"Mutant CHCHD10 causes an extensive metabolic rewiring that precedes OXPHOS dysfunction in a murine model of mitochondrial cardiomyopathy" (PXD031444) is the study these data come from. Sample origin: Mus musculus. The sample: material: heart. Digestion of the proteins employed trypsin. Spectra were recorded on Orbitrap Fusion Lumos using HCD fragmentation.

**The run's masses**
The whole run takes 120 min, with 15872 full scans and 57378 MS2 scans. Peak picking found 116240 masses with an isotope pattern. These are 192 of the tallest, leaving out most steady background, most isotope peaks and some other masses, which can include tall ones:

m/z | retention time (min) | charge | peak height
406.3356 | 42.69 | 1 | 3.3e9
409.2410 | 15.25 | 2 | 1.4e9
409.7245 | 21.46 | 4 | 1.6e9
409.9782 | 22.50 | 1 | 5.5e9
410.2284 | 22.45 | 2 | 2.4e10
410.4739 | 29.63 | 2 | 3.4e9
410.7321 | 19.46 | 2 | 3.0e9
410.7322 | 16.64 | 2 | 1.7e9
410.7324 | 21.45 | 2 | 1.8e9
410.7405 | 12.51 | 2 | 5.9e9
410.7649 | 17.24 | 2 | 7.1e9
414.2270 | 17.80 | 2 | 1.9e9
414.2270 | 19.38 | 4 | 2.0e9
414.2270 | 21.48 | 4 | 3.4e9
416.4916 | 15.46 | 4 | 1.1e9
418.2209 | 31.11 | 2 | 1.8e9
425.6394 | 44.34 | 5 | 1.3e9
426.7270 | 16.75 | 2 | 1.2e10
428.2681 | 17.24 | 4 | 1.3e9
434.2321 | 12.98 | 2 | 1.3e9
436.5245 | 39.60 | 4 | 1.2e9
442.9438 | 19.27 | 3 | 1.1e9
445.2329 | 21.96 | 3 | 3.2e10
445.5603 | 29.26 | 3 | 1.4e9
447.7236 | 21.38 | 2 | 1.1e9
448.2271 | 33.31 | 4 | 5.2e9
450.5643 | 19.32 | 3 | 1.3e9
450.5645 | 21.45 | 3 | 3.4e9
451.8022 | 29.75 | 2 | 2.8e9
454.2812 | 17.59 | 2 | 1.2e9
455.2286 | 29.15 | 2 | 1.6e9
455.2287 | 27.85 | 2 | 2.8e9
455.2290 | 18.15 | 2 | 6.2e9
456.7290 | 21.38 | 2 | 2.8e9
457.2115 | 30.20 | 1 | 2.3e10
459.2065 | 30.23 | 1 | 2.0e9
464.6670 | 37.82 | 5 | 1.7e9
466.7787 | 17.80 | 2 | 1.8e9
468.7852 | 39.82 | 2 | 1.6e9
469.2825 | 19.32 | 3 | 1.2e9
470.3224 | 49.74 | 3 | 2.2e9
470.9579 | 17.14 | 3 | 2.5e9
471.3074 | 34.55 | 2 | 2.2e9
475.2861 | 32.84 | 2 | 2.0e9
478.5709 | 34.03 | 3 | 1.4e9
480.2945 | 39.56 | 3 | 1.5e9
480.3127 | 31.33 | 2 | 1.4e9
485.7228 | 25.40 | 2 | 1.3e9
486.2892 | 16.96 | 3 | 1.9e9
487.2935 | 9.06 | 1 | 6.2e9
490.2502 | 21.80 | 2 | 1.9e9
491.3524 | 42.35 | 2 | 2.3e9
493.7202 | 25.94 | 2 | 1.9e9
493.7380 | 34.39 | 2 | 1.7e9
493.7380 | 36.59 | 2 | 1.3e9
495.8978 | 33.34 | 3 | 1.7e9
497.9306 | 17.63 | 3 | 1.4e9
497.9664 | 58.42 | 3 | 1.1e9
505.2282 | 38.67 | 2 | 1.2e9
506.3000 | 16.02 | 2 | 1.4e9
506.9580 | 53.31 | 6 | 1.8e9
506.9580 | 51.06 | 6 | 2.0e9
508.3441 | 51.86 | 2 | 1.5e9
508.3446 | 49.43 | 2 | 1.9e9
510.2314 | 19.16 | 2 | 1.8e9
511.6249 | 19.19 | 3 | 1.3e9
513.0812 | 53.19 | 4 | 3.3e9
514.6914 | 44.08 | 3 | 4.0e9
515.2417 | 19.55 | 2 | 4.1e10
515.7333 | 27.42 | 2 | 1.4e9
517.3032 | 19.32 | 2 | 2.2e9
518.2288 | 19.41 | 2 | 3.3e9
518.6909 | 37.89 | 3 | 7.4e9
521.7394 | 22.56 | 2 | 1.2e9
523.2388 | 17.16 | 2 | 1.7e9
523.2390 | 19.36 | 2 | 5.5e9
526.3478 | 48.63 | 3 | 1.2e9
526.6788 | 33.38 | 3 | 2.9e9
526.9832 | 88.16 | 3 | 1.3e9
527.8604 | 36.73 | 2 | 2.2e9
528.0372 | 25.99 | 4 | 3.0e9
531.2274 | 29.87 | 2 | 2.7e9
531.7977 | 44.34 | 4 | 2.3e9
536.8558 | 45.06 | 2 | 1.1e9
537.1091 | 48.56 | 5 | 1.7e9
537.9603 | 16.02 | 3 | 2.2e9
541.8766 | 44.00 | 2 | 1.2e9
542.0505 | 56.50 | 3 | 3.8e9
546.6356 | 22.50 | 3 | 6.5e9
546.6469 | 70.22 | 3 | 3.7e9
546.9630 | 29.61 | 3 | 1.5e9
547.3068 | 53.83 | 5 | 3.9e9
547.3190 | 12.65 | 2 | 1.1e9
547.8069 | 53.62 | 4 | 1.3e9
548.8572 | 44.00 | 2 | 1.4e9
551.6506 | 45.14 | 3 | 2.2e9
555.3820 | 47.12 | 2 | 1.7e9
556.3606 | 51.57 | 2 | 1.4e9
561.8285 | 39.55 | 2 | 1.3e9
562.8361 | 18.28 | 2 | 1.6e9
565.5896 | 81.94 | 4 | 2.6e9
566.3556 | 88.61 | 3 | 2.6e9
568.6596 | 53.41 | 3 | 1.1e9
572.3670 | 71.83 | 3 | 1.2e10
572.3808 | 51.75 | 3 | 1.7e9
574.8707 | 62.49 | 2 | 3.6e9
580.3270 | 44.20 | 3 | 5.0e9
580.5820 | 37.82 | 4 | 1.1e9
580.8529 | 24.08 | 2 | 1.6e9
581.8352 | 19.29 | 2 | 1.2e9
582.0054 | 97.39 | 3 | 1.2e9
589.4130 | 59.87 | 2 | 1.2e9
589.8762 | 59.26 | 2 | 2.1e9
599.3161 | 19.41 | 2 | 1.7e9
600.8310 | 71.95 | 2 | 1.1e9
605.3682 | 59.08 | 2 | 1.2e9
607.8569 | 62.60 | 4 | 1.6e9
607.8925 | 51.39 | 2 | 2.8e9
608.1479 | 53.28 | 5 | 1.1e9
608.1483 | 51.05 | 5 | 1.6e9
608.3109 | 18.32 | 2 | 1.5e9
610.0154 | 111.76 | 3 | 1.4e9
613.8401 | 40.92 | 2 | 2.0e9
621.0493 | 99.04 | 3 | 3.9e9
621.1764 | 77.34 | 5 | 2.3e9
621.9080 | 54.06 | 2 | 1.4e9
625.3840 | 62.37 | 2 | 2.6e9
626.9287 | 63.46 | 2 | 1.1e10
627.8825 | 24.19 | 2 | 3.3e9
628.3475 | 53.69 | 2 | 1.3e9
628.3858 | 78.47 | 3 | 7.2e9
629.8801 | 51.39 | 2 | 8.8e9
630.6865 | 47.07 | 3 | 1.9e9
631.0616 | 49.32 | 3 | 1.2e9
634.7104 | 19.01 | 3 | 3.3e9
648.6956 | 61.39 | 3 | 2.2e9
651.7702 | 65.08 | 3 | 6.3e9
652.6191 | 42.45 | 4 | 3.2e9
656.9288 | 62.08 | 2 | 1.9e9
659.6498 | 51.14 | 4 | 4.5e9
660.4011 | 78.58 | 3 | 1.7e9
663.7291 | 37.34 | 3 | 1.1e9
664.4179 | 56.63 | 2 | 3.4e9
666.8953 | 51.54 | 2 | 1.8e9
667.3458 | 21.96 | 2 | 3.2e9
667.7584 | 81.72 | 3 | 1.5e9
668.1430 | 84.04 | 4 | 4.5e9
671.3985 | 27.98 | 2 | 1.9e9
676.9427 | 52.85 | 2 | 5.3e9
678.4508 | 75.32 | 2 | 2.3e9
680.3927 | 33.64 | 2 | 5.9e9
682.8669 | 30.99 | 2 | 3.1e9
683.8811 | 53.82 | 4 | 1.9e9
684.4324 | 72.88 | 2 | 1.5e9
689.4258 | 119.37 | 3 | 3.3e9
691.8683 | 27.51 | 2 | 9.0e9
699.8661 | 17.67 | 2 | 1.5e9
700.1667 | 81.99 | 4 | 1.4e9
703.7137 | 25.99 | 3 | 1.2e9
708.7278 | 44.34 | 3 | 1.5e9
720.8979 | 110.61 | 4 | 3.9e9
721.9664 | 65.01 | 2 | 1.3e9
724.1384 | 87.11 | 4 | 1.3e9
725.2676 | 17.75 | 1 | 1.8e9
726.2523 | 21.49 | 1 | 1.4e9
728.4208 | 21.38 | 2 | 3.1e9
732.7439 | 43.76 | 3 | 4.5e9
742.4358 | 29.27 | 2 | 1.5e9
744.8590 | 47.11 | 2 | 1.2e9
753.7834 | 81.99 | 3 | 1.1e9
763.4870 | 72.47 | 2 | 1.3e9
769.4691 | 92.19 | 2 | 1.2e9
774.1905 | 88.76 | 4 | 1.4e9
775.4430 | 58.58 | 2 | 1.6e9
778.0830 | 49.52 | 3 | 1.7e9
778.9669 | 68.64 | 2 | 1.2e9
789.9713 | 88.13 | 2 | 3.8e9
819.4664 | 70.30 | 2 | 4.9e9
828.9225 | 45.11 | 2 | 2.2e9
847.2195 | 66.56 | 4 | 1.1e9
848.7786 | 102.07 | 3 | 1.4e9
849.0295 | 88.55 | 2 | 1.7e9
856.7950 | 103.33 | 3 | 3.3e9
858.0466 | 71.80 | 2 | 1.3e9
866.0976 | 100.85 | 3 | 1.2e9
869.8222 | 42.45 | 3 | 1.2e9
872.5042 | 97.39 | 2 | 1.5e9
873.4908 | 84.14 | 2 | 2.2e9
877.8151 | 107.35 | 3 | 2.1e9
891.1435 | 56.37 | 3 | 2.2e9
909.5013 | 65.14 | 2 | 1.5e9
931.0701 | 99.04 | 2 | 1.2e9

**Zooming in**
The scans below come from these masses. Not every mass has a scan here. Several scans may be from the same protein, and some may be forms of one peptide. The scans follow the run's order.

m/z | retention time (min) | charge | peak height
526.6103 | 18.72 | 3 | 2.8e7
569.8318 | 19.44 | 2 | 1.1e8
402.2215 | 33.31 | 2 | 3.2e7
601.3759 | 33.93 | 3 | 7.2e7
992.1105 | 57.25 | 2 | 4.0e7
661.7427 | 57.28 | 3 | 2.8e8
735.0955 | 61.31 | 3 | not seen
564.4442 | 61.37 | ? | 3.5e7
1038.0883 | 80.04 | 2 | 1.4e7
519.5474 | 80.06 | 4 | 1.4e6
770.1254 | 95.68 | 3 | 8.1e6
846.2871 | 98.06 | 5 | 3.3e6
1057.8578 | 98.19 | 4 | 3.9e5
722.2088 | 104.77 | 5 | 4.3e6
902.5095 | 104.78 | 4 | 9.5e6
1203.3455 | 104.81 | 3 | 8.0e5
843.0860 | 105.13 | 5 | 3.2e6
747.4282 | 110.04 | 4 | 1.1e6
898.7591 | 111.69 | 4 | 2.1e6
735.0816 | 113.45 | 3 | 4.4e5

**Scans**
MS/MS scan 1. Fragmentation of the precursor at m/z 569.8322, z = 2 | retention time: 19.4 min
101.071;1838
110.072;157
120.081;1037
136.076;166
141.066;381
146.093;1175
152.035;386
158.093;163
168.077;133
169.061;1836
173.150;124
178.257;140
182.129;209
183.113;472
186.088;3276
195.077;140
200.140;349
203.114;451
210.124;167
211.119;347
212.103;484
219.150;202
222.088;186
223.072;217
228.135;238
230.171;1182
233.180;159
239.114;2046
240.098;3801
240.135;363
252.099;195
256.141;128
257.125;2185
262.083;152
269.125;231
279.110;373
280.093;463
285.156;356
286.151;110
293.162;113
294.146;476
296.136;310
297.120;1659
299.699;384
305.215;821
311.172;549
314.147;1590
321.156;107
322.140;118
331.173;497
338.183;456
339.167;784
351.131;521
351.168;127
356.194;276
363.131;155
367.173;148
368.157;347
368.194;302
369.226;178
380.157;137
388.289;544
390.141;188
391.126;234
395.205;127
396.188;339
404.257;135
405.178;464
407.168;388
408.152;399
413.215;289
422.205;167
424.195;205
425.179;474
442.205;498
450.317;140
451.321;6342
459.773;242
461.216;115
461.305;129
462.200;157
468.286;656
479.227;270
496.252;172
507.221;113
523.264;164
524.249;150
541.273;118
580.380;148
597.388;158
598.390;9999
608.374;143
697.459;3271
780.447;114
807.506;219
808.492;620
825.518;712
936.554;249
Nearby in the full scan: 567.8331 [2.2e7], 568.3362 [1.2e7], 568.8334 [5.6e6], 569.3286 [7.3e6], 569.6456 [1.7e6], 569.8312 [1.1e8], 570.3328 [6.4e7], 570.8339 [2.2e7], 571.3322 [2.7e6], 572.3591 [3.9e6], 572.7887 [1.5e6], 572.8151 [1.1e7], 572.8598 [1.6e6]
Ions assigned: 451.321 is y1; 598.390 is y2; 697.459 is y3; 825.518 is y4; 186.088 is b2; 314.147 is b3; 442.205 is b4; 541.273 is b5; 580.380 is y2-H2O; 807.506 is y4-H2O; 808.492 is y4-NH3; 936.554 is y5-NH3; 168.077 is b2-H2O; 169.061 is b2-NH3; 296.136 is b3-H2O; 297.120 is b3-NH3; 424.195 is b4-H2O; 425.179 is b4-NH3; 523.264 is b5-H2O; 524.249 is b5-NH3; 158.093 is a2; 286.151 is a3; 200.140 is internal-QV-CO; 228.135 is internal-QV; 257.125 is internal-QQ; 356.194 is internal-QQV; 101.071 is immonium Q; 120.081 is immonium F; 305.215 is intact tag
Matches:
#1 GQQQVFK(+304.21) 0.98

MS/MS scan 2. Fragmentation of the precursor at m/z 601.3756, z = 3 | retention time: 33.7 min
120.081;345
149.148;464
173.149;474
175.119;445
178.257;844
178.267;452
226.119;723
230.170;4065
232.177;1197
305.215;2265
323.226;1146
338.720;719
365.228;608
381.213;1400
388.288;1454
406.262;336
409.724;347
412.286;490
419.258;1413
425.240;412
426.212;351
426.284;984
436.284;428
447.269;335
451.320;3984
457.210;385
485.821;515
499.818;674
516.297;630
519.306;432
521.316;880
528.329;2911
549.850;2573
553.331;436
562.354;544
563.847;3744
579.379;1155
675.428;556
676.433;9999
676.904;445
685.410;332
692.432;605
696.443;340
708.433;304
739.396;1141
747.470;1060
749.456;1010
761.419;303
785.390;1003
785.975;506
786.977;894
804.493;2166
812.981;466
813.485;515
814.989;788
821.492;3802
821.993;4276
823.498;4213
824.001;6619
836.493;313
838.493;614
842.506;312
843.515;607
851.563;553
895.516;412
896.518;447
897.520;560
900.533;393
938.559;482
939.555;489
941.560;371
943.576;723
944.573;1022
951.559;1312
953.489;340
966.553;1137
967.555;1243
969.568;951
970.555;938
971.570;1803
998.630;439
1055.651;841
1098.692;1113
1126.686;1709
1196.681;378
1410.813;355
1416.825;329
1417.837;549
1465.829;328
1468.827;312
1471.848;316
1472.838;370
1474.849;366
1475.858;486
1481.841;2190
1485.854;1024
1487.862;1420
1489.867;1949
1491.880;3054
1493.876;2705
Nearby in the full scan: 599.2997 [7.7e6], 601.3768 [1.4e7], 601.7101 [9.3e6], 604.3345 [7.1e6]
Ions assigned: 451.320 is y1; 579.379 is y2; 676.433 is y3; 338.720 is y3++; 747.470 is y4; 804.493 is y5; 951.559 is y6; 692.432 is y7++; 419.258 is b1; 851.563 is b2; 426.284 is b2++; 998.630 is b3; 499.818 is b3++; 1055.651 is b4; 528.329 is b4++; 1126.686 is b5; 563.847 is b5++; 562.354 is y2-NH3; 1098.692 is a5; 226.119 is internal-GAP; 708.433 is internal-K(+304.21)FGA; 120.081 is immonium F; 305.215 is intact tag
Matches:
#1 (+304.21)-NK(+304.21)FGAPQK(+304.21) 0.99

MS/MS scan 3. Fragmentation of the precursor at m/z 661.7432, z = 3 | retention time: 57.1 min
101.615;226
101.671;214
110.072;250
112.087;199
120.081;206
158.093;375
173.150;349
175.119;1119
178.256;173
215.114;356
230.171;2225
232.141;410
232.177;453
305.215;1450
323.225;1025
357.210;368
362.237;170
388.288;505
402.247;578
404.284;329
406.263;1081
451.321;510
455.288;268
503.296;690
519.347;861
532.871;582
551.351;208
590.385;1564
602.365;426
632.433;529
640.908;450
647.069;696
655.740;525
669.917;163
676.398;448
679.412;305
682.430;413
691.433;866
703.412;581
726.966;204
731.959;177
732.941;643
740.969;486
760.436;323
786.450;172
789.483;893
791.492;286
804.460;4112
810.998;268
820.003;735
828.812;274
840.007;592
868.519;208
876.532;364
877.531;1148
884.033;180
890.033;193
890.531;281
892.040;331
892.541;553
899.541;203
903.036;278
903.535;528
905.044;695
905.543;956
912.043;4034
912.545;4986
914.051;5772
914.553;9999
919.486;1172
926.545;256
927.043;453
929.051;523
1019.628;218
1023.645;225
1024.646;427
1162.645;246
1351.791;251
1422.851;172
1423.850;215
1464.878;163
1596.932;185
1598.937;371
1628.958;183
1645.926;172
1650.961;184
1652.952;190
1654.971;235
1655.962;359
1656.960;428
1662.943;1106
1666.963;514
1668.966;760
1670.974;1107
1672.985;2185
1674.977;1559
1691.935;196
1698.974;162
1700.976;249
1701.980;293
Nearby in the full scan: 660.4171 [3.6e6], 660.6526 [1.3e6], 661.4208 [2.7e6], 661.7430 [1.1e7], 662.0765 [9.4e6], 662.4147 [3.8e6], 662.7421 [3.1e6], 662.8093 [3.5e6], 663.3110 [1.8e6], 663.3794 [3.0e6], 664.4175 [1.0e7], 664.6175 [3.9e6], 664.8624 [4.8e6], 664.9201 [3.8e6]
Ions assigned: 175.119 is y1; 232.141 is y2; 402.247 is y4; 503.296 is y5; 602.365 is y6; 703.412 is y7; 804.460 is y8; 919.486 is y9; 1351.791 is y10; 676.398 is y10++; 1464.878 is y11; 732.941 is y11++; 789.483 is y12++; 406.263 is b1; 519.347 is b2; 632.433 is b3; 532.871 is b4++; 590.385 is b5++; 640.908 is b6++; 691.433 is b7++; 740.969 is b8++; 791.492 is b9++; 820.003 is b10++; 158.093 is y1-NH3; 215.114 is y2-NH3; 786.450 is y8-H2O; 682.430 is b7-H2O++; 731.959 is b8-H2O++; 810.998 is b10-H2O++; 655.740 is prec-H2O+++; 112.087 is immonium R-NH3; 305.215 is intact tag
Matches:
#1 (+304.21)-TLLK(+304.21)DTTVTGLGR 0.99

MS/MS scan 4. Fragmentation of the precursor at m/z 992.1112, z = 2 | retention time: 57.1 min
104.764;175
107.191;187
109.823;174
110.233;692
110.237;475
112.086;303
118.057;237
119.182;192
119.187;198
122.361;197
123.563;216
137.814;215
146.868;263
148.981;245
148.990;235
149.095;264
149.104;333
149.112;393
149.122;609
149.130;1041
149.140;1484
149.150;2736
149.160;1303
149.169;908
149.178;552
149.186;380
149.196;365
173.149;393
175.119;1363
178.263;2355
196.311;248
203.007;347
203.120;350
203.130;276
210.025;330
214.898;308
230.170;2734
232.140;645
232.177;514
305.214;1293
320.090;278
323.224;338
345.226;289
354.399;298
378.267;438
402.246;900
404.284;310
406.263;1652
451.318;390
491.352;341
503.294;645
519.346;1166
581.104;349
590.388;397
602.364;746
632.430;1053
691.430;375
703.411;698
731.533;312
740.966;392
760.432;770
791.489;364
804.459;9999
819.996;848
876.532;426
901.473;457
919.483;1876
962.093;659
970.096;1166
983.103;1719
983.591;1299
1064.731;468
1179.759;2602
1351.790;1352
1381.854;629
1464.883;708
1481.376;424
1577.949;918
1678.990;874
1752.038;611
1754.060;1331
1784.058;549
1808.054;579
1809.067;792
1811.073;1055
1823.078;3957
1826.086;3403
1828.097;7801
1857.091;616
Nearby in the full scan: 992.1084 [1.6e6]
The same neutral mass as scan 3, in a different charge state and at about the same time. The peaks in common include that scan's y4, y5, y6, y7, y8, y9, y10 and y11.
Ions assigned: 175.119 is y1; 232.140 is y2; 345.226 is y3; 402.246 is y4; 503.294 is y5; 602.364 is y6; 703.411 is y7; 804.459 is y8; 919.483 is y9; 1351.790 is y10; 1464.883 is y11; 1577.949 is y12; 406.263 is b1; 519.346 is b2; 632.430 is b3; 1064.731 is b4; 1179.759 is b5; 1381.854 is b7; 691.430 is b7++; 740.966 is b8++; 791.489 is b9++; 819.996 is b10++; 901.473 is y9-H2O; 378.267 is a1; 491.352 is a2; 983.103 is prec-H2O++; 983.591 is prec-NH3++; 112.086 is immonium R-NH3; 305.214 is intact tag
Matches:
#1 (+304.21)-TLLK(+304.21)DTTVTGLGR 0.99

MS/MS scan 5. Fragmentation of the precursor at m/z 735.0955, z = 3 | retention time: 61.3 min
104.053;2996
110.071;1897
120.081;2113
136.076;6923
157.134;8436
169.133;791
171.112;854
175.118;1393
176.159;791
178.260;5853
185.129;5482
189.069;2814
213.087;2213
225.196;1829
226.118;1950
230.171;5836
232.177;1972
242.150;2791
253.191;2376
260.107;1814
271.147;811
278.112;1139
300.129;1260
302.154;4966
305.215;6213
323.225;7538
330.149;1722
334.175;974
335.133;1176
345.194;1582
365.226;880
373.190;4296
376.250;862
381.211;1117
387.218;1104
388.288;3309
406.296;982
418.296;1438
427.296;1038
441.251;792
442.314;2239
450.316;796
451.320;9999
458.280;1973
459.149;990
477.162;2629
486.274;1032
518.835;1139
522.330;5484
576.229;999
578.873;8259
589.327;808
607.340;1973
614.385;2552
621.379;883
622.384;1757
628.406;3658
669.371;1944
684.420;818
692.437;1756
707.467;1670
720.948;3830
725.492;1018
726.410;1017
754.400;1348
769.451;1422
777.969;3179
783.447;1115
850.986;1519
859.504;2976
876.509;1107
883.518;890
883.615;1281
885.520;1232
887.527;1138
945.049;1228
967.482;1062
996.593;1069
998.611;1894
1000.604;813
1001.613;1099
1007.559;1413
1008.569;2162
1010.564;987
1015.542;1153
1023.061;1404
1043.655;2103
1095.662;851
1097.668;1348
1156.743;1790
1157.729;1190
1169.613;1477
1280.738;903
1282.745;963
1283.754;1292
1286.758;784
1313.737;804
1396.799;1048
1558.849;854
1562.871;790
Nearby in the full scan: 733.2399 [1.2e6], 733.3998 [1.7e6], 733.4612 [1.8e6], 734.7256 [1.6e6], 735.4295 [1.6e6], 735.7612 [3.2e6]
Ions assigned: 451.320 is y1; 883.615 is y2; 442.314 is y2++; 1043.655 is y3; 522.330 is y3++; 1156.743 is y4; 578.873 is y4++; 628.406 is y5++; 692.437 is y6++; 720.948 is y7++; 777.969 is y8++; 859.504 is y9++; 185.129 is b2; 373.190 is b4; 486.274 is b5; 769.451 is y8-NH3++; 850.986 is y9-NH3++; 157.134 is a2; 345.194 is a4; 458.280 is a5; 300.129 is internal-NGQ; 302.154 is internal-LMG; 334.175 is internal-GLY; 335.133 is internal-YNG; 104.053 is immonium M; 136.076 is immonium Y; 305.215 is intact tag
Matches:
#1 ALMGLYNGQVLC(+57.02)K(+304.21)K(+304.21) 0.99

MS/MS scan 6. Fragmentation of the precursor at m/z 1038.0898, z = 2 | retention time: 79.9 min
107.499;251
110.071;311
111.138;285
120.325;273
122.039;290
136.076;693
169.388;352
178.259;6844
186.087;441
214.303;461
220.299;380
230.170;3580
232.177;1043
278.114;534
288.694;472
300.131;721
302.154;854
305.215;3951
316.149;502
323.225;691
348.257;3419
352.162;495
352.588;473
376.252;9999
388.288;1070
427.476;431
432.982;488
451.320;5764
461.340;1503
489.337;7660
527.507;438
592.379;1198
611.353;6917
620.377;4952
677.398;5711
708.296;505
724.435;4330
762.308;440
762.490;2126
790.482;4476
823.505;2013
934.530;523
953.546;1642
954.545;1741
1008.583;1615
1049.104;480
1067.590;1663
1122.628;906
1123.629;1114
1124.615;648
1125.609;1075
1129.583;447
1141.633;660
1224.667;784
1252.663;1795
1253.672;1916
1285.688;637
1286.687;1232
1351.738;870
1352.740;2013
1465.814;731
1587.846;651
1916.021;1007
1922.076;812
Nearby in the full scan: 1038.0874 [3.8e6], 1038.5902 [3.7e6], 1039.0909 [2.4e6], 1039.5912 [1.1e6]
Ions assigned: 451.320 is y1; 611.353 is y2; 724.435 is y3; 823.505 is y4; 1008.583 is y6; 1122.628 is y7; 1285.688 is y8; 376.252 is b1; 489.337 is b2; 620.377 is b3; 677.398 is b4; 790.482 is b5; 953.546 is b6; 1067.590 is b7; 1124.615 is b8; 1252.663 is b9; 1351.738 is b10; 934.530 is y5-NH3; 348.257 is a1; 461.340 is a2; 592.379 is a3; 762.490 is a5; 1224.667 is a9; 186.087 is internal-GQ; 278.114 is internal-YN; 300.131 is internal-NGQ; 302.154 is internal-LMG; 136.076 is immonium Y; 305.215 is intact tag; 954.545 is b6 isotope; 1123.629 is y7 isotope; 1253.672 is b9 isotope
Matches:
#1 (+304.21)-ALMGLYNGQVLC(+57.02)K(+304.21) 0.99

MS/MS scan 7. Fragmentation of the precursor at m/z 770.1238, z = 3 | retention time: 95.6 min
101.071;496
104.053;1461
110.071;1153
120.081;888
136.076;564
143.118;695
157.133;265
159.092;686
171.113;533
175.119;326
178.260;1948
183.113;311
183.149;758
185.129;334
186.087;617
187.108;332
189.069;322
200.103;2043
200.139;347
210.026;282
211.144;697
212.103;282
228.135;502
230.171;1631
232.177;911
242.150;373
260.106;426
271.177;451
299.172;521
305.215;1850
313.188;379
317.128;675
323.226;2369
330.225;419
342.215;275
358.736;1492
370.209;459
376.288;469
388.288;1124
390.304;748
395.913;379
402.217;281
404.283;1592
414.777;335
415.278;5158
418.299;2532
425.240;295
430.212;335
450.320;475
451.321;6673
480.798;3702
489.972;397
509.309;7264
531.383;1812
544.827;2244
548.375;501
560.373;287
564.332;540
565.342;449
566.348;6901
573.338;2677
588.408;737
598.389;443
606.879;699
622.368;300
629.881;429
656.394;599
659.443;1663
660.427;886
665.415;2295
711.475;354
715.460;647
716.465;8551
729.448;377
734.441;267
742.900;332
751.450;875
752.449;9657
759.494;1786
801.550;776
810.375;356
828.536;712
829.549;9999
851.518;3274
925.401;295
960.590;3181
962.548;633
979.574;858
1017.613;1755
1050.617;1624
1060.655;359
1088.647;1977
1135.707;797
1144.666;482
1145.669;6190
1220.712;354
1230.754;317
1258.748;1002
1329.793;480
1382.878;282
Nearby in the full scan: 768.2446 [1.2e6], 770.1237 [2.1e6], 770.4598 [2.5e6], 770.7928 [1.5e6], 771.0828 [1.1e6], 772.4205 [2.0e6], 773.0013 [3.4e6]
Ions assigned: 451.321 is y1; 566.348 is y2; 665.415 is y3; 752.449 is y4; 851.518 is y5; 979.574 is y6; 1050.617 is y7; 1220.712 is y9; 418.299 is b1; 531.383 is b2; 588.408 is b3; 659.443 is b4; 716.465 is b5; 829.549 is b6; 960.590 is b7; 1017.613 is b8; 1088.647 is b9; 1145.669 is b10; 1258.748 is b11; 1329.793 is b12; 734.441 is y4-H2O; 962.548 is y6-NH3; 390.304 is a1; 801.550 is a6; 1060.655 is a9; 1230.754 is a11; 143.118 is internal-LG-CO; 157.133 is internal-IA-CO; 171.113 is internal-LG; 185.129 is internal-IA; 186.087 is internal-GAG; 187.108 is internal-VS; 189.069 is internal-MG; 200.103 is internal-AQ; 200.139 is internal-QV-CO; 228.135 is internal-QV; 242.150 is internal-LGA; 260.106 is internal-MGA; 299.172 is internal-AQV; 313.188 is internal-IAQ; 317.128 is internal-MGAG; 370.209 is internal-GIAQ; 101.071 is immonium Q; 104.053 is immonium M; 305.215 is intact tag
Matches:
#1 (+304.21)-ILGAGLMGAGIAQVSVDK(+304.21) 0.99

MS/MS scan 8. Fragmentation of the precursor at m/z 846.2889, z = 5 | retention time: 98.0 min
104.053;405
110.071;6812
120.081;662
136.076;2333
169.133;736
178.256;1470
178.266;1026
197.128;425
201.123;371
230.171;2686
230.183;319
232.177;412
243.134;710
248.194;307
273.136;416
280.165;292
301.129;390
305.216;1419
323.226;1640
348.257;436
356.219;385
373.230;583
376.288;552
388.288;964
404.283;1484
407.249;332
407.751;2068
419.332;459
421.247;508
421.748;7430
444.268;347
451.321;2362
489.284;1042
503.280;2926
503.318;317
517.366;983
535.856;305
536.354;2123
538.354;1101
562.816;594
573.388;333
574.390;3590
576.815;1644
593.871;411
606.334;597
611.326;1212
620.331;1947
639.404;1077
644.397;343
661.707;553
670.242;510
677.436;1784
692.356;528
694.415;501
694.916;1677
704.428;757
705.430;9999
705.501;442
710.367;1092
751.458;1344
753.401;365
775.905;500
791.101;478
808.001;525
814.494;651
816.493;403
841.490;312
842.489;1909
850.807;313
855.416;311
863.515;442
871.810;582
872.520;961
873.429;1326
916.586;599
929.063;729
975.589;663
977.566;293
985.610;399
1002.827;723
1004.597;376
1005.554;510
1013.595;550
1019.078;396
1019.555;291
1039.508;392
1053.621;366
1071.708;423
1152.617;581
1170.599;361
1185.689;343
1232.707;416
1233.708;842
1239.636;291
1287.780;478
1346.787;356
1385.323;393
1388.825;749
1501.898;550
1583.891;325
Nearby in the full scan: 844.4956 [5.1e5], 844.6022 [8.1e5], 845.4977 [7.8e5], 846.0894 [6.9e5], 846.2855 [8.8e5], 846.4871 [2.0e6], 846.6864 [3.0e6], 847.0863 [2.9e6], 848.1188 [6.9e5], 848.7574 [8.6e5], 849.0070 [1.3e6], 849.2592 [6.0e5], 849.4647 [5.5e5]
Ions assigned: 451.321 is y1; 538.354 is y2; 639.404 is y3; 1071.708 is y4; 536.354 is y4++; 593.871 is y5++; 1287.780 is y6; 644.397 is y6++; 1388.825 is y7; 694.916 is y7++; 1501.898 is y8; 751.458 is y8++; 808.001 is y9++; 872.520 is y10++; 929.063 is y11++; 985.610 is y12++; 404.283 is b1; 517.366 is b2; 574.390 is b3; 705.430 is b4; 842.489 is b5; 421.748 is b5++; 1005.554 is b6; 503.280 is b6++; 1152.617 is b7; 576.815 is b7++; 620.331 is b8++; 775.905 is b11++; 661.707 is b12+++; 753.401 is b14+++; 791.101 is b15+++; 871.810 is b17+++; 863.515 is y10-H2O++; 611.326 is b8-H2O++; 376.288 is a1; 677.436 is a4; 814.494 is a5; 169.133 is internal-PV-CO; 197.128 is internal-PV; 243.134 is internal-LE; 273.136 is internal-HY-CO; 301.129 is internal-HY; 356.219 is internal-LLE; 1019.555 is internal-PVDK(+304.21)M(+15.99)Q; 104.053 is immonium M; 110.071 is immonium H; 120.081 is immonium F; 136.076 is immonium Y; 305.216 is intact tag
Matches:
#1 (+304.21)-VIGMHYFSPVDK(+304.21)M(+15.99)QLLEIITTDK(+304.21)TSK(+304.21) 0.99

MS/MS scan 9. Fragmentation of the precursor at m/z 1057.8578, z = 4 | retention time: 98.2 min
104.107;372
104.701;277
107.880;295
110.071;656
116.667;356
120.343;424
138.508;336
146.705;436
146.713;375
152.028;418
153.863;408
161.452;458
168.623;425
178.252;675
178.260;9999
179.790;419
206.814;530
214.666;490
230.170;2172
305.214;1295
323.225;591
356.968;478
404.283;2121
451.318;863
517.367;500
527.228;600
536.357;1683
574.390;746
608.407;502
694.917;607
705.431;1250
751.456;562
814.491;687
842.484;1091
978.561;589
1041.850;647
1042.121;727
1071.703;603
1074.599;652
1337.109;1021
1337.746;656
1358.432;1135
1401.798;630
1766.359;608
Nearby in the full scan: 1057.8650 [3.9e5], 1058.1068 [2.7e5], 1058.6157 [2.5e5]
Ions assigned: 451.318 is y1; 1071.703 is y4; 536.357 is y4++; 694.917 is y7++; 751.456 is y8++; 404.283 is b1; 517.367 is b2; 574.390 is b3; 705.431 is b4; 842.484 is b5; 814.491 is a5; 110.071 is immonium H; 305.214 is intact tag
Matches:
#1 (+304.21)-VIGMHYFSPVDK(+304.21)M(+15.99)QLLEIITTDK(+304.21)TSK(+304.21) selected as M+1 0.75
#2 (+304.21)-VIGMHYFSP(+15.99)VDK(+304.21)MQLLEIITTDK(+304.21)TSK(+304.21) selected as M+1 0.10

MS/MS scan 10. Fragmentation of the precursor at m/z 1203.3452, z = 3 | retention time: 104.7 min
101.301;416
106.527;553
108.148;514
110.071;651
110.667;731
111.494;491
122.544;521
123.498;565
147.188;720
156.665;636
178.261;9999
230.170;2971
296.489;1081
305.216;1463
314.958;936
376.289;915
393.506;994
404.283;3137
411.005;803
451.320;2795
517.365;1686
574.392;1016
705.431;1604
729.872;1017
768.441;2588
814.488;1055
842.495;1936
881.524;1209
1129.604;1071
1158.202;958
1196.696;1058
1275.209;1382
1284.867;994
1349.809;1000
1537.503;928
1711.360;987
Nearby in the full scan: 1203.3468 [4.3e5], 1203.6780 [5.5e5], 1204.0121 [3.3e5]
Ions assigned: 451.320 is y1; 768.441 is y4; 881.524 is y5; 1349.809 is y9; 404.283 is b1; 517.365 is b2; 574.392 is b3; 705.431 is b4; 842.495 is b5; 1129.604 is b14++; 376.289 is a1; 814.488 is a5; 110.071 is immonium H; 305.216 is intact tag
Matches:
#1 (+304.21)-VIGMHYFSPVDK(+304.21)M(+15.99)QLLEIITTDK(+304.21) selected as M+1 0.65
#2 (+304.21)-VIGMHYFSP(+15.99)VDK(+304.21)MQLLEIITTDK(+304.21) selected as M+1 0.20

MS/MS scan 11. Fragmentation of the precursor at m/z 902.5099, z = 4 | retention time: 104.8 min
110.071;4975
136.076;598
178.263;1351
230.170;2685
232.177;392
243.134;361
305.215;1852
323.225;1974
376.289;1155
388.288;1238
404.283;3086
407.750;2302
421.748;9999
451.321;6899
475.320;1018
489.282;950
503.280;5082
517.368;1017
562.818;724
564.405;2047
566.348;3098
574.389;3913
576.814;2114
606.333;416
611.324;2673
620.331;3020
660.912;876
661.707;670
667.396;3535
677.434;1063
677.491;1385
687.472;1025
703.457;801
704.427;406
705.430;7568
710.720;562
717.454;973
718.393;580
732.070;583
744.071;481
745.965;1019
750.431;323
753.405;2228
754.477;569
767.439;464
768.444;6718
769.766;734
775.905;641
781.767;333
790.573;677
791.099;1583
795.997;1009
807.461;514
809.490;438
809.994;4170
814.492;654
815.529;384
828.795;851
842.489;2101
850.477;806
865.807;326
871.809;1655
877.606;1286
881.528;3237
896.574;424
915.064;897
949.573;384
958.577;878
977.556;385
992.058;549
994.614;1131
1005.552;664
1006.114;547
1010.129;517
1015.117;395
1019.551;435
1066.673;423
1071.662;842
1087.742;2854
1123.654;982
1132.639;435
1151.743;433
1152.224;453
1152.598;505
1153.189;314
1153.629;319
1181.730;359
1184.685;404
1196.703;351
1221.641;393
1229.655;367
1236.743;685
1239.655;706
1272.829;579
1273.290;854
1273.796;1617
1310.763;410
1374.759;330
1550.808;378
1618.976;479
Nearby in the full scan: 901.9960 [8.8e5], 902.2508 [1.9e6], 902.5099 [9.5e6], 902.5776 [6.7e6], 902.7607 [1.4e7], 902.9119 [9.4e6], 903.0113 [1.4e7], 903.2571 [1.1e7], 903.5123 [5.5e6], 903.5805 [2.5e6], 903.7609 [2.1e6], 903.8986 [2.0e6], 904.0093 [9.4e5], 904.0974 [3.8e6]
Against scan 8, this peptide measures about 620.40 Da lighter. The peaks in common include that scan's b7++, b8++, b11++, b12+++, b14+++, b15+++, b17+++ and y1. Shifted by that mass: that scan's y6 to 667.396 (y3 here), y7 to 768.444 (y4 here).
Ions assigned: 451.321 is y1; 566.348 is y2; 667.396 is y3; 768.444 is y4; 881.528 is y5; 994.614 is y6; 1123.654 is y7; 1236.743 is y8; 1184.685 is y15++; 404.283 is b1; 517.368 is b2; 574.389 is b3; 705.430 is b4; 842.489 is b5; 421.748 is b5++; 1005.552 is b6; 503.280 is b6++; 576.814 is b7++; 1239.655 is b8; 620.331 is b8++; 718.393 is b10++; 1550.808 is b11; 775.905 is b11++; 992.058 is b12++; 661.707 is b12+++; 710.720 is b13+++; 753.405 is b14+++; 791.099 is b15+++; 828.795 is b16+++; 871.809 is b17+++; 750.431 is y4-H2O; 1374.759 is y18-NH3++; 1221.641 is b8-H2O; 611.324 is b8-H2O++; 376.289 is a1; 677.434 is a4; 814.492 is a5; 977.556 is a6; 243.134 is internal-LE; 1019.551 is internal-PVDK(+304.21)M(+15.99)Q; 110.071 is immonium H; 136.076 is immonium Y; 305.215 is intact tag
Matches:
#1 (+304.21)-VIGMHYFSPVDK(+304.21)M(+15.99)QLLEIITTDK(+304.21) 0.99

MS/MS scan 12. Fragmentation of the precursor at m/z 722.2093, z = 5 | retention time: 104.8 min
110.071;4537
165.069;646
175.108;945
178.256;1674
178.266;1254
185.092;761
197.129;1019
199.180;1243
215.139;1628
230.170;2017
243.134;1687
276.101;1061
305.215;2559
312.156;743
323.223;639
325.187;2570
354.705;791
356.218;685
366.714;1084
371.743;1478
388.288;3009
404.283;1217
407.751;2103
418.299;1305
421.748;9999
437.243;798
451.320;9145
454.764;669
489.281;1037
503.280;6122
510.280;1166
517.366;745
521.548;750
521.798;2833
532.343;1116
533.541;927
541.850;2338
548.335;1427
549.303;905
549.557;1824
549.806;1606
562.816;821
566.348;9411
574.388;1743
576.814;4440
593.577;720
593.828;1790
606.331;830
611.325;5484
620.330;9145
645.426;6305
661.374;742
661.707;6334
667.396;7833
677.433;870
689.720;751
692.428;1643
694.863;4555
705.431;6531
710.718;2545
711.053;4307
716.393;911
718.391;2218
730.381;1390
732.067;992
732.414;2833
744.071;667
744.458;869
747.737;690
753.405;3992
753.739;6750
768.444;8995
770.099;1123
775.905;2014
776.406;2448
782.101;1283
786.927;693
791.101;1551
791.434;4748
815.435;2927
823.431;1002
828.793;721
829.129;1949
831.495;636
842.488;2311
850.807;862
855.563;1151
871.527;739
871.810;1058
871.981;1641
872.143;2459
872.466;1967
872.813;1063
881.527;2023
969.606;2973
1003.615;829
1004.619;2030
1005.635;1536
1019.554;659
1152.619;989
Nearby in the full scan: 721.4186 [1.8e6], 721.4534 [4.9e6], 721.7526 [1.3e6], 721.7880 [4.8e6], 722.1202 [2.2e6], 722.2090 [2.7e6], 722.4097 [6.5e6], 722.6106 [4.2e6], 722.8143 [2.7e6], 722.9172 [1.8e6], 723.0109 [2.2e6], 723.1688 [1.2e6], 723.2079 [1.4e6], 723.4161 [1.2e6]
Same neutral mass as scan 11, in a different charge state and at about the same time. Shared peaks include that scan's b15+++, b16+++, b17+++, y1, y2, y3, y4 and y5.
Ions assigned: 451.320 is y1; 566.348 is y2; 667.396 is y3; 768.444 is y4; 881.527 is y5; 404.283 is b1; 517.366 is b2; 574.388 is b3; 705.431 is b4; 842.488 is b5; 421.748 is b5++; 503.280 is b6++; 1152.619 is b7; 576.814 is b7++; 620.330 is b8++; 718.391 is b10++; 775.905 is b11++; 661.707 is b12+++; 710.718 is b13+++; 753.405 is b14+++; 791.101 is b15+++; 828.793 is b16+++; 871.810 is b17+++; 548.335 is y2-H2O; 611.325 is b8-H2O++; 677.433 is a4; 185.092 is internal-SP; 197.129 is internal-PV; 215.139 is internal-IT; 243.134 is internal-LE; 276.101 is internal-M(+15.99)Q; 312.156 is internal-PVD; 356.218 is internal-LLE; 744.458 is internal-PVDK(+304.21); 823.431 is internal-DK(+304.21)M(+15.99)Q; 1019.554 is internal-PVDK(+304.21)M(+15.99)Q; 110.071 is immonium H; 305.215 is intact tag; 711.053 is b13+++ isotope; 753.739 is b14+++ isotope; 776.406 is b11++ isotope; 829.129 is b16+++ isotope; 872.143 is b17+++ isotope
Matches:
#1 (+304.21)-VIGMHYFSPVDK(+304.21)M(+15.99)QLLEIITTDK(+304.21) 0.99

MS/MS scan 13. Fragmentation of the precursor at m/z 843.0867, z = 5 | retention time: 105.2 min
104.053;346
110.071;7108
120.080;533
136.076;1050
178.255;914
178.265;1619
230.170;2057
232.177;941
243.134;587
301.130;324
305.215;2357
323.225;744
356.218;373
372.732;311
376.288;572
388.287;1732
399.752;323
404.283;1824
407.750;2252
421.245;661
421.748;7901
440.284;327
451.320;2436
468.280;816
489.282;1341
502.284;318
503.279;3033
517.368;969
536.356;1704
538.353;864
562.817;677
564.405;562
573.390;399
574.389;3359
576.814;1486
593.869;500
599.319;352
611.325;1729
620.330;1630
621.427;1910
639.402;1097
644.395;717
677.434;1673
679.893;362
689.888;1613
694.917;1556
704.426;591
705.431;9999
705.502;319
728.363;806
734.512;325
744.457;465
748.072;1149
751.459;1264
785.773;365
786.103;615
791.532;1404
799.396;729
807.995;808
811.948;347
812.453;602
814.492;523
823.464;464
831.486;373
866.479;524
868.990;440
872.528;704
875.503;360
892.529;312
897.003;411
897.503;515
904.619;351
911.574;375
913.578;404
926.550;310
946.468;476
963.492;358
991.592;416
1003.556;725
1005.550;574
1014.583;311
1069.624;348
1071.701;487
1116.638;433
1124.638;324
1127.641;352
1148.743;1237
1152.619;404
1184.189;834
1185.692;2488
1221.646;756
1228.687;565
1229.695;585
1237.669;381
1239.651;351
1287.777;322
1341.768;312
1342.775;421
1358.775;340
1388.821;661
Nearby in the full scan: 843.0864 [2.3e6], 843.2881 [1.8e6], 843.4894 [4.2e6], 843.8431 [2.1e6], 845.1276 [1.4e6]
Relative to scan 8, this peptide measures about 16.01 Da lighter. The peaks in common include scan 8's y5++, y6, y6++, y7, y7++, y8++, y9++ and y10++. Shifted by that mass, divided by the ion's charge: that scan's b14+++ to 748.072, b15+++ to 785.773, b17+++ to 866.479.
Ions assigned: 451.320 is y1; 538.353 is y2; 639.402 is y3; 1071.701 is y4; 536.356 is y4++; 593.869 is y5++; 1287.777 is y6; 644.395 is y6++; 1388.821 is y7; 694.917 is y7++; 751.459 is y8++; 807.995 is y9++; 872.528 is y10++; 991.592 is y18+++; 1069.624 is y20+++; 404.283 is b1; 517.368 is b2; 574.389 is b3; 705.431 is b4; 421.748 is b5++; 1005.550 is b6; 503.279 is b6++; 1152.619 is b7; 576.814 is b7++; 1239.651 is b8; 620.330 is b8++; 748.072 is b14+++; 785.773 is b15+++; 823.464 is b16+++; 866.479 is b17+++; 1221.646 is b8-H2O; 611.325 is b8-H2O++; 376.288 is a1; 677.434 is a4; 243.134 is internal-LE; 301.130 is internal-HY; 356.218 is internal-LLE; 744.457 is internal-PVDK(+304.21); 875.503 is internal-PVDK(+304.21)M; 1003.556 is internal-PVDK(+304.21)MQ; 104.053 is immonium M; 110.071 is immonium H; 120.080 is immonium F; 136.076 is immonium Y; 305.215 is intact tag; 786.103 is b15+++ isotope
Matches:
#1 (+304.21)-VIGMHYFSPVDK(+304.21)MQLLEIITTDK(+304.21)TSK(+304.21) 0.99
Looks chimeric with: (+304.21)-YMEAFK(+304.21)PFLGIGLK(+304.21)/3 at m/z 842.84, with 564.405 is y2; 599.319 is b2; 621.427 is y3; 728.363 is b3; 734.512 is y4; 791.532 is y5; 799.396 is b4; 904.619 is y6; 946.468 is b5; 1148.743 is y8

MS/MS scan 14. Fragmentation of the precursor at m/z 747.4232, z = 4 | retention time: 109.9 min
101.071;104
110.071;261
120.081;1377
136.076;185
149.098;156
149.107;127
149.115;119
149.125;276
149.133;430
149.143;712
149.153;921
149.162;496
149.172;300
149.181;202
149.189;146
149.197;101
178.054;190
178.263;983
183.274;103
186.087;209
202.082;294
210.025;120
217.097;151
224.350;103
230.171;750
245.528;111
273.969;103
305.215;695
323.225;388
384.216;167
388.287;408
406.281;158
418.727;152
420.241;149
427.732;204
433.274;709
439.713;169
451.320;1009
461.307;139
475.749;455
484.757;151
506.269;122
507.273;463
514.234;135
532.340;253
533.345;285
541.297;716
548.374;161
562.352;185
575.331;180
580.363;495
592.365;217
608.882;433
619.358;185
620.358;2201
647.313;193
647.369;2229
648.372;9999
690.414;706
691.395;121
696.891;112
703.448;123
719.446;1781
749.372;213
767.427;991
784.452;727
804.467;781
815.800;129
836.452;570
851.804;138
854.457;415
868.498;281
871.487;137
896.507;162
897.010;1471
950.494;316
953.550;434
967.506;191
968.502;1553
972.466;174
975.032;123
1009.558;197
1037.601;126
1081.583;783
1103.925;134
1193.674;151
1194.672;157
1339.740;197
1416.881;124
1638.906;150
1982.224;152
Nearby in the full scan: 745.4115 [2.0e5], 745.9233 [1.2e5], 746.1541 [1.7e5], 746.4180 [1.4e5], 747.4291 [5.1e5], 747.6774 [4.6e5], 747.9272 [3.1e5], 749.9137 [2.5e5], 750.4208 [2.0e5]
Ions assigned: 451.320 is y1; 580.363 is y2; 784.452 is y4; 608.882 is y5++; 690.414 is y6++; 804.467 is y8++; 868.498 is y9++; 897.010 is y10++; 953.550 is y11++; 420.241 is b1; 507.273 is b2; 620.358 is b3; 767.427 is b4; 854.457 is b5; 968.502 is b6; 1081.583 is b7; 1194.672 is b8; 562.352 is y2-H2O; 384.216 is y4-NH3++; 836.452 is b5-H2O; 950.494 is b6-H2O; 592.365 is a3; 101.071 is immonium Q; 120.081 is immonium F; 136.076 is immonium Y; 305.215 is intact tag
Matches:
#1 (+304.21)-DSIFSNLIGQLDYK(+304.21)GFEK(+304.21) 0.99

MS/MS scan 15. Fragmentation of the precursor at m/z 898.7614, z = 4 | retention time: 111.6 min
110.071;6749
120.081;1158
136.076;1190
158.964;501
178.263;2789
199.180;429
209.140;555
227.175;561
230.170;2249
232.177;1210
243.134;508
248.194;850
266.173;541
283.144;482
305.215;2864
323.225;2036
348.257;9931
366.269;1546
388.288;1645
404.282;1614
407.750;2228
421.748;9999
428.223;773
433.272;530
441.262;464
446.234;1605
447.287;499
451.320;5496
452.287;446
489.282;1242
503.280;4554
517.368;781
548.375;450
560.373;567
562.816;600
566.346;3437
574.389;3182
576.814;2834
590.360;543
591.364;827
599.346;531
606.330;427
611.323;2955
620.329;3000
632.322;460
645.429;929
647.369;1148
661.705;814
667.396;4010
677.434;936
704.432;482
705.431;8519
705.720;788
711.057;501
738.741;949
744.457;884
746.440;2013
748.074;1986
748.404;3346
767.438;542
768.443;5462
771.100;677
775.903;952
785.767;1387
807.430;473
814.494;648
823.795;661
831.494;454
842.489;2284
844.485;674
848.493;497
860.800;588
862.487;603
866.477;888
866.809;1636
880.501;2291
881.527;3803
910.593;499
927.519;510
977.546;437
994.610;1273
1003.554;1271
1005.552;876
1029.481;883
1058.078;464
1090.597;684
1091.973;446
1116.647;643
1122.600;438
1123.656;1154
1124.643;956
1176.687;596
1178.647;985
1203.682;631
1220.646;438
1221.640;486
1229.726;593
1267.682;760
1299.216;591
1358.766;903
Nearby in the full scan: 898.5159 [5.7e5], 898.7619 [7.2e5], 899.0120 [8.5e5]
Ions assigned: 451.320 is y1; 566.346 is y2; 667.396 is y3; 768.443 is y4; 881.527 is y5; 441.262 is y5++; 994.610 is y6; 1123.656 is y7; 1176.687 is y15++; 404.282 is b1; 517.368 is b2; 574.389 is b3; 705.431 is b4; 842.489 is b5; 421.748 is b5++; 1005.552 is b6; 503.280 is b6++; 576.814 is b7++; 620.329 is b8++; 775.903 is b11++; 661.705 is b12+++; 748.074 is b14+++; 785.767 is b15+++; 1299.216 is b17++; 866.477 is b17+++; 1221.640 is b8-H2O; 611.323 is b8-H2O++; 677.434 is a4; 814.494 is a5; 199.180 is internal-LL-CO; 227.175 is internal-LL; 243.134 is internal-LE; 744.457 is internal-PVDK(+304.21); 807.430 is internal-DK(+304.21)MQ; 1003.554 is internal-PVDK(+304.21)MQ; 110.071 is immonium H; 120.081 is immonium F; 136.076 is immonium Y; 305.215 is intact tag; 748.404 is b14+++ isotope; 866.809 is b17+++ isotope
Matches:
#1 (+304.21)-VIGMHYFSPVDK(+304.21)MQLLEIITTDK(+304.21) selected as M+1 0.99

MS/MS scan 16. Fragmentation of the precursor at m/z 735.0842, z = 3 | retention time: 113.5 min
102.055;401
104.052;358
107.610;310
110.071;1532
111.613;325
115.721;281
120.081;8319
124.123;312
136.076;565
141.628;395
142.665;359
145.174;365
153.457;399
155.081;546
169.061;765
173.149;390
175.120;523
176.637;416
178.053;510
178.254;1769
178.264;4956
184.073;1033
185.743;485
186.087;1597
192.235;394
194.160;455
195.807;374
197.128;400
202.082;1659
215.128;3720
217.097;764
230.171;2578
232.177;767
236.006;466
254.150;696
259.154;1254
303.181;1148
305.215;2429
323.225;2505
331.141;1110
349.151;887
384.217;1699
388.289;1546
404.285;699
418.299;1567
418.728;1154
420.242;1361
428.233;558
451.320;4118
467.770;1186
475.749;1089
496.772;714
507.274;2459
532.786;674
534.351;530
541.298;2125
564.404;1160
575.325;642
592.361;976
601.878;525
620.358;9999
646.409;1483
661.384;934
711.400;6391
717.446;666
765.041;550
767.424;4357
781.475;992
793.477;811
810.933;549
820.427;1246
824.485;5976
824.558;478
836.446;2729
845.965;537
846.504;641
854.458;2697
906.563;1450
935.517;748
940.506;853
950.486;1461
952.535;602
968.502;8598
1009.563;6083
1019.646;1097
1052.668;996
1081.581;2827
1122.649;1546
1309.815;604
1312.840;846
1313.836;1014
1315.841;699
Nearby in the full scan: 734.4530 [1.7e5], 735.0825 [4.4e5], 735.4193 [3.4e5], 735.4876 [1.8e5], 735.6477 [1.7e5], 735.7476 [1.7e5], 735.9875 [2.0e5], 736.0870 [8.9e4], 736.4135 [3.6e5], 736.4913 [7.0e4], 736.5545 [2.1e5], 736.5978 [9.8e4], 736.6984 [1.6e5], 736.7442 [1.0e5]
Relative to scan 14, the neutral mass is about 783.43 Da lighter. Recurring here: scan 14's b1, b2, b3, b4, b5, b6, b7 and y1.
Ions assigned: 451.320 is y1; 711.400 is y3; 824.485 is y4; 952.535 is y5; 1009.563 is y6; 1122.649 is y7; 420.242 is b1; 507.274 is b2; 620.358 is b3; 767.424 is b4; 854.458 is b5; 968.502 is b6; 1081.581 is b7; 935.517 is y5-NH3; 467.770 is y5-H2O++; 496.772 is y6-NH3++; 836.446 is b5-H2O; 950.486 is b6-H2O; 592.361 is a3; 940.506 is a6; 184.073 is internal-SN-H2O; 186.087 is internal-GQ; 202.082 is internal-SN; 331.141 is internal-FSN-H2O; 349.151 is internal-FSN; 120.081 is immonium F; 136.076 is immonium Y; 305.215 is intact tag
Matches:
#1 (+304.21)-DSIFSNLIGQLD(-18.01)YK(+304.21) 0.90

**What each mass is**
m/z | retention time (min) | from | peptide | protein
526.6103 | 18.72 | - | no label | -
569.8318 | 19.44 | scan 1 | GQQQVFK(+304.21) | Hadha
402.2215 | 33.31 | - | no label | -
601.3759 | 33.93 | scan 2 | (+304.21)-NK(+304.21)FGAPQK(+304.21) | Hadha
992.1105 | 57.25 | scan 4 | (+304.21)-TLLK(+304.21)DTTVTGLGR | Hadha
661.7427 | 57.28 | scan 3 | (+304.21)-TLLK(+304.21)DTTVTGLGR | Hadha
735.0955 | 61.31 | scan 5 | ALMGLYNGQVLC(+57.02)K(+304.21)K(+304.21) | Hadha
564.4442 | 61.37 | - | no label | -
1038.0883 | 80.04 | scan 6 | (+304.21)-ALMGLYNGQVLC(+57.02)K(+304.21) | Hadha
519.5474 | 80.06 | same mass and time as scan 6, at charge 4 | (+304.21)-ALMGLYNGQVLC(+57.02)K(+304.21) | Hadha
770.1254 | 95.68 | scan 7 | (+304.21)-ILGAGLMGAGIAQVSVDK(+304.21) | Hadha
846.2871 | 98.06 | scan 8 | (+304.21)-VIGMHYFSPVDK(+304.21)M(+15.99)QLLEIITTDK(+304.21)TSK(+304.21) | Hadha
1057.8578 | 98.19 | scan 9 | (+304.21)-VIGMHYFSPVDK(+304.21)M(+15.99)QLLEIITTDK(+304.21)TSK(+304.21) selected as M+1 (site uncertain) | Hadha
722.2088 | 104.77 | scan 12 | (+304.21)-VIGMHYFSPVDK(+304.21)M(+15.99)QLLEIITTDK(+304.21) | Hadha
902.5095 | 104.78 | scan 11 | (+304.21)-VIGMHYFSPVDK(+304.21)M(+15.99)QLLEIITTDK(+304.21) | Hadha
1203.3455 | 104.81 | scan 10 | (+304.21)-VIGMHYFSPVDK(+304.21)M(+15.99)QLLEIITTDK(+304.21) selected as M+1 (site uncertain) | Hadha
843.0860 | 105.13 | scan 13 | (+304.21)-VIGMHYFSPVDK(+304.21)MQLLEIITTDK(+304.21)TSK(+304.21) | Hadha
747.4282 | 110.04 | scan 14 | (+304.21)-DSIFSNLIGQLDYK(+304.21)GFEK(+304.21) | Hadha
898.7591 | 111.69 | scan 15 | (+304.21)-VIGMHYFSPVDK(+304.21)MQLLEIITTDK(+304.21) selected as M+1 | Hadha
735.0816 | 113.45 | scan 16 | (+304.21)-DSIFSNLIGQLD(-18.01)YK(+304.21) | Hadha

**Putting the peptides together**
- Scans 1, 2, 3, 4, 5, 6, 7, 8, 9, 10, 11, 12, 13, 14, 15 and 16: 10 peptides of Trifunctional enzyme subunit alpha, mitochondrial (Hadha, Q8BMS1). These scans cover residues 338-359, 366-383, 387-406, 423-440 and 494-519 of its 763 residues.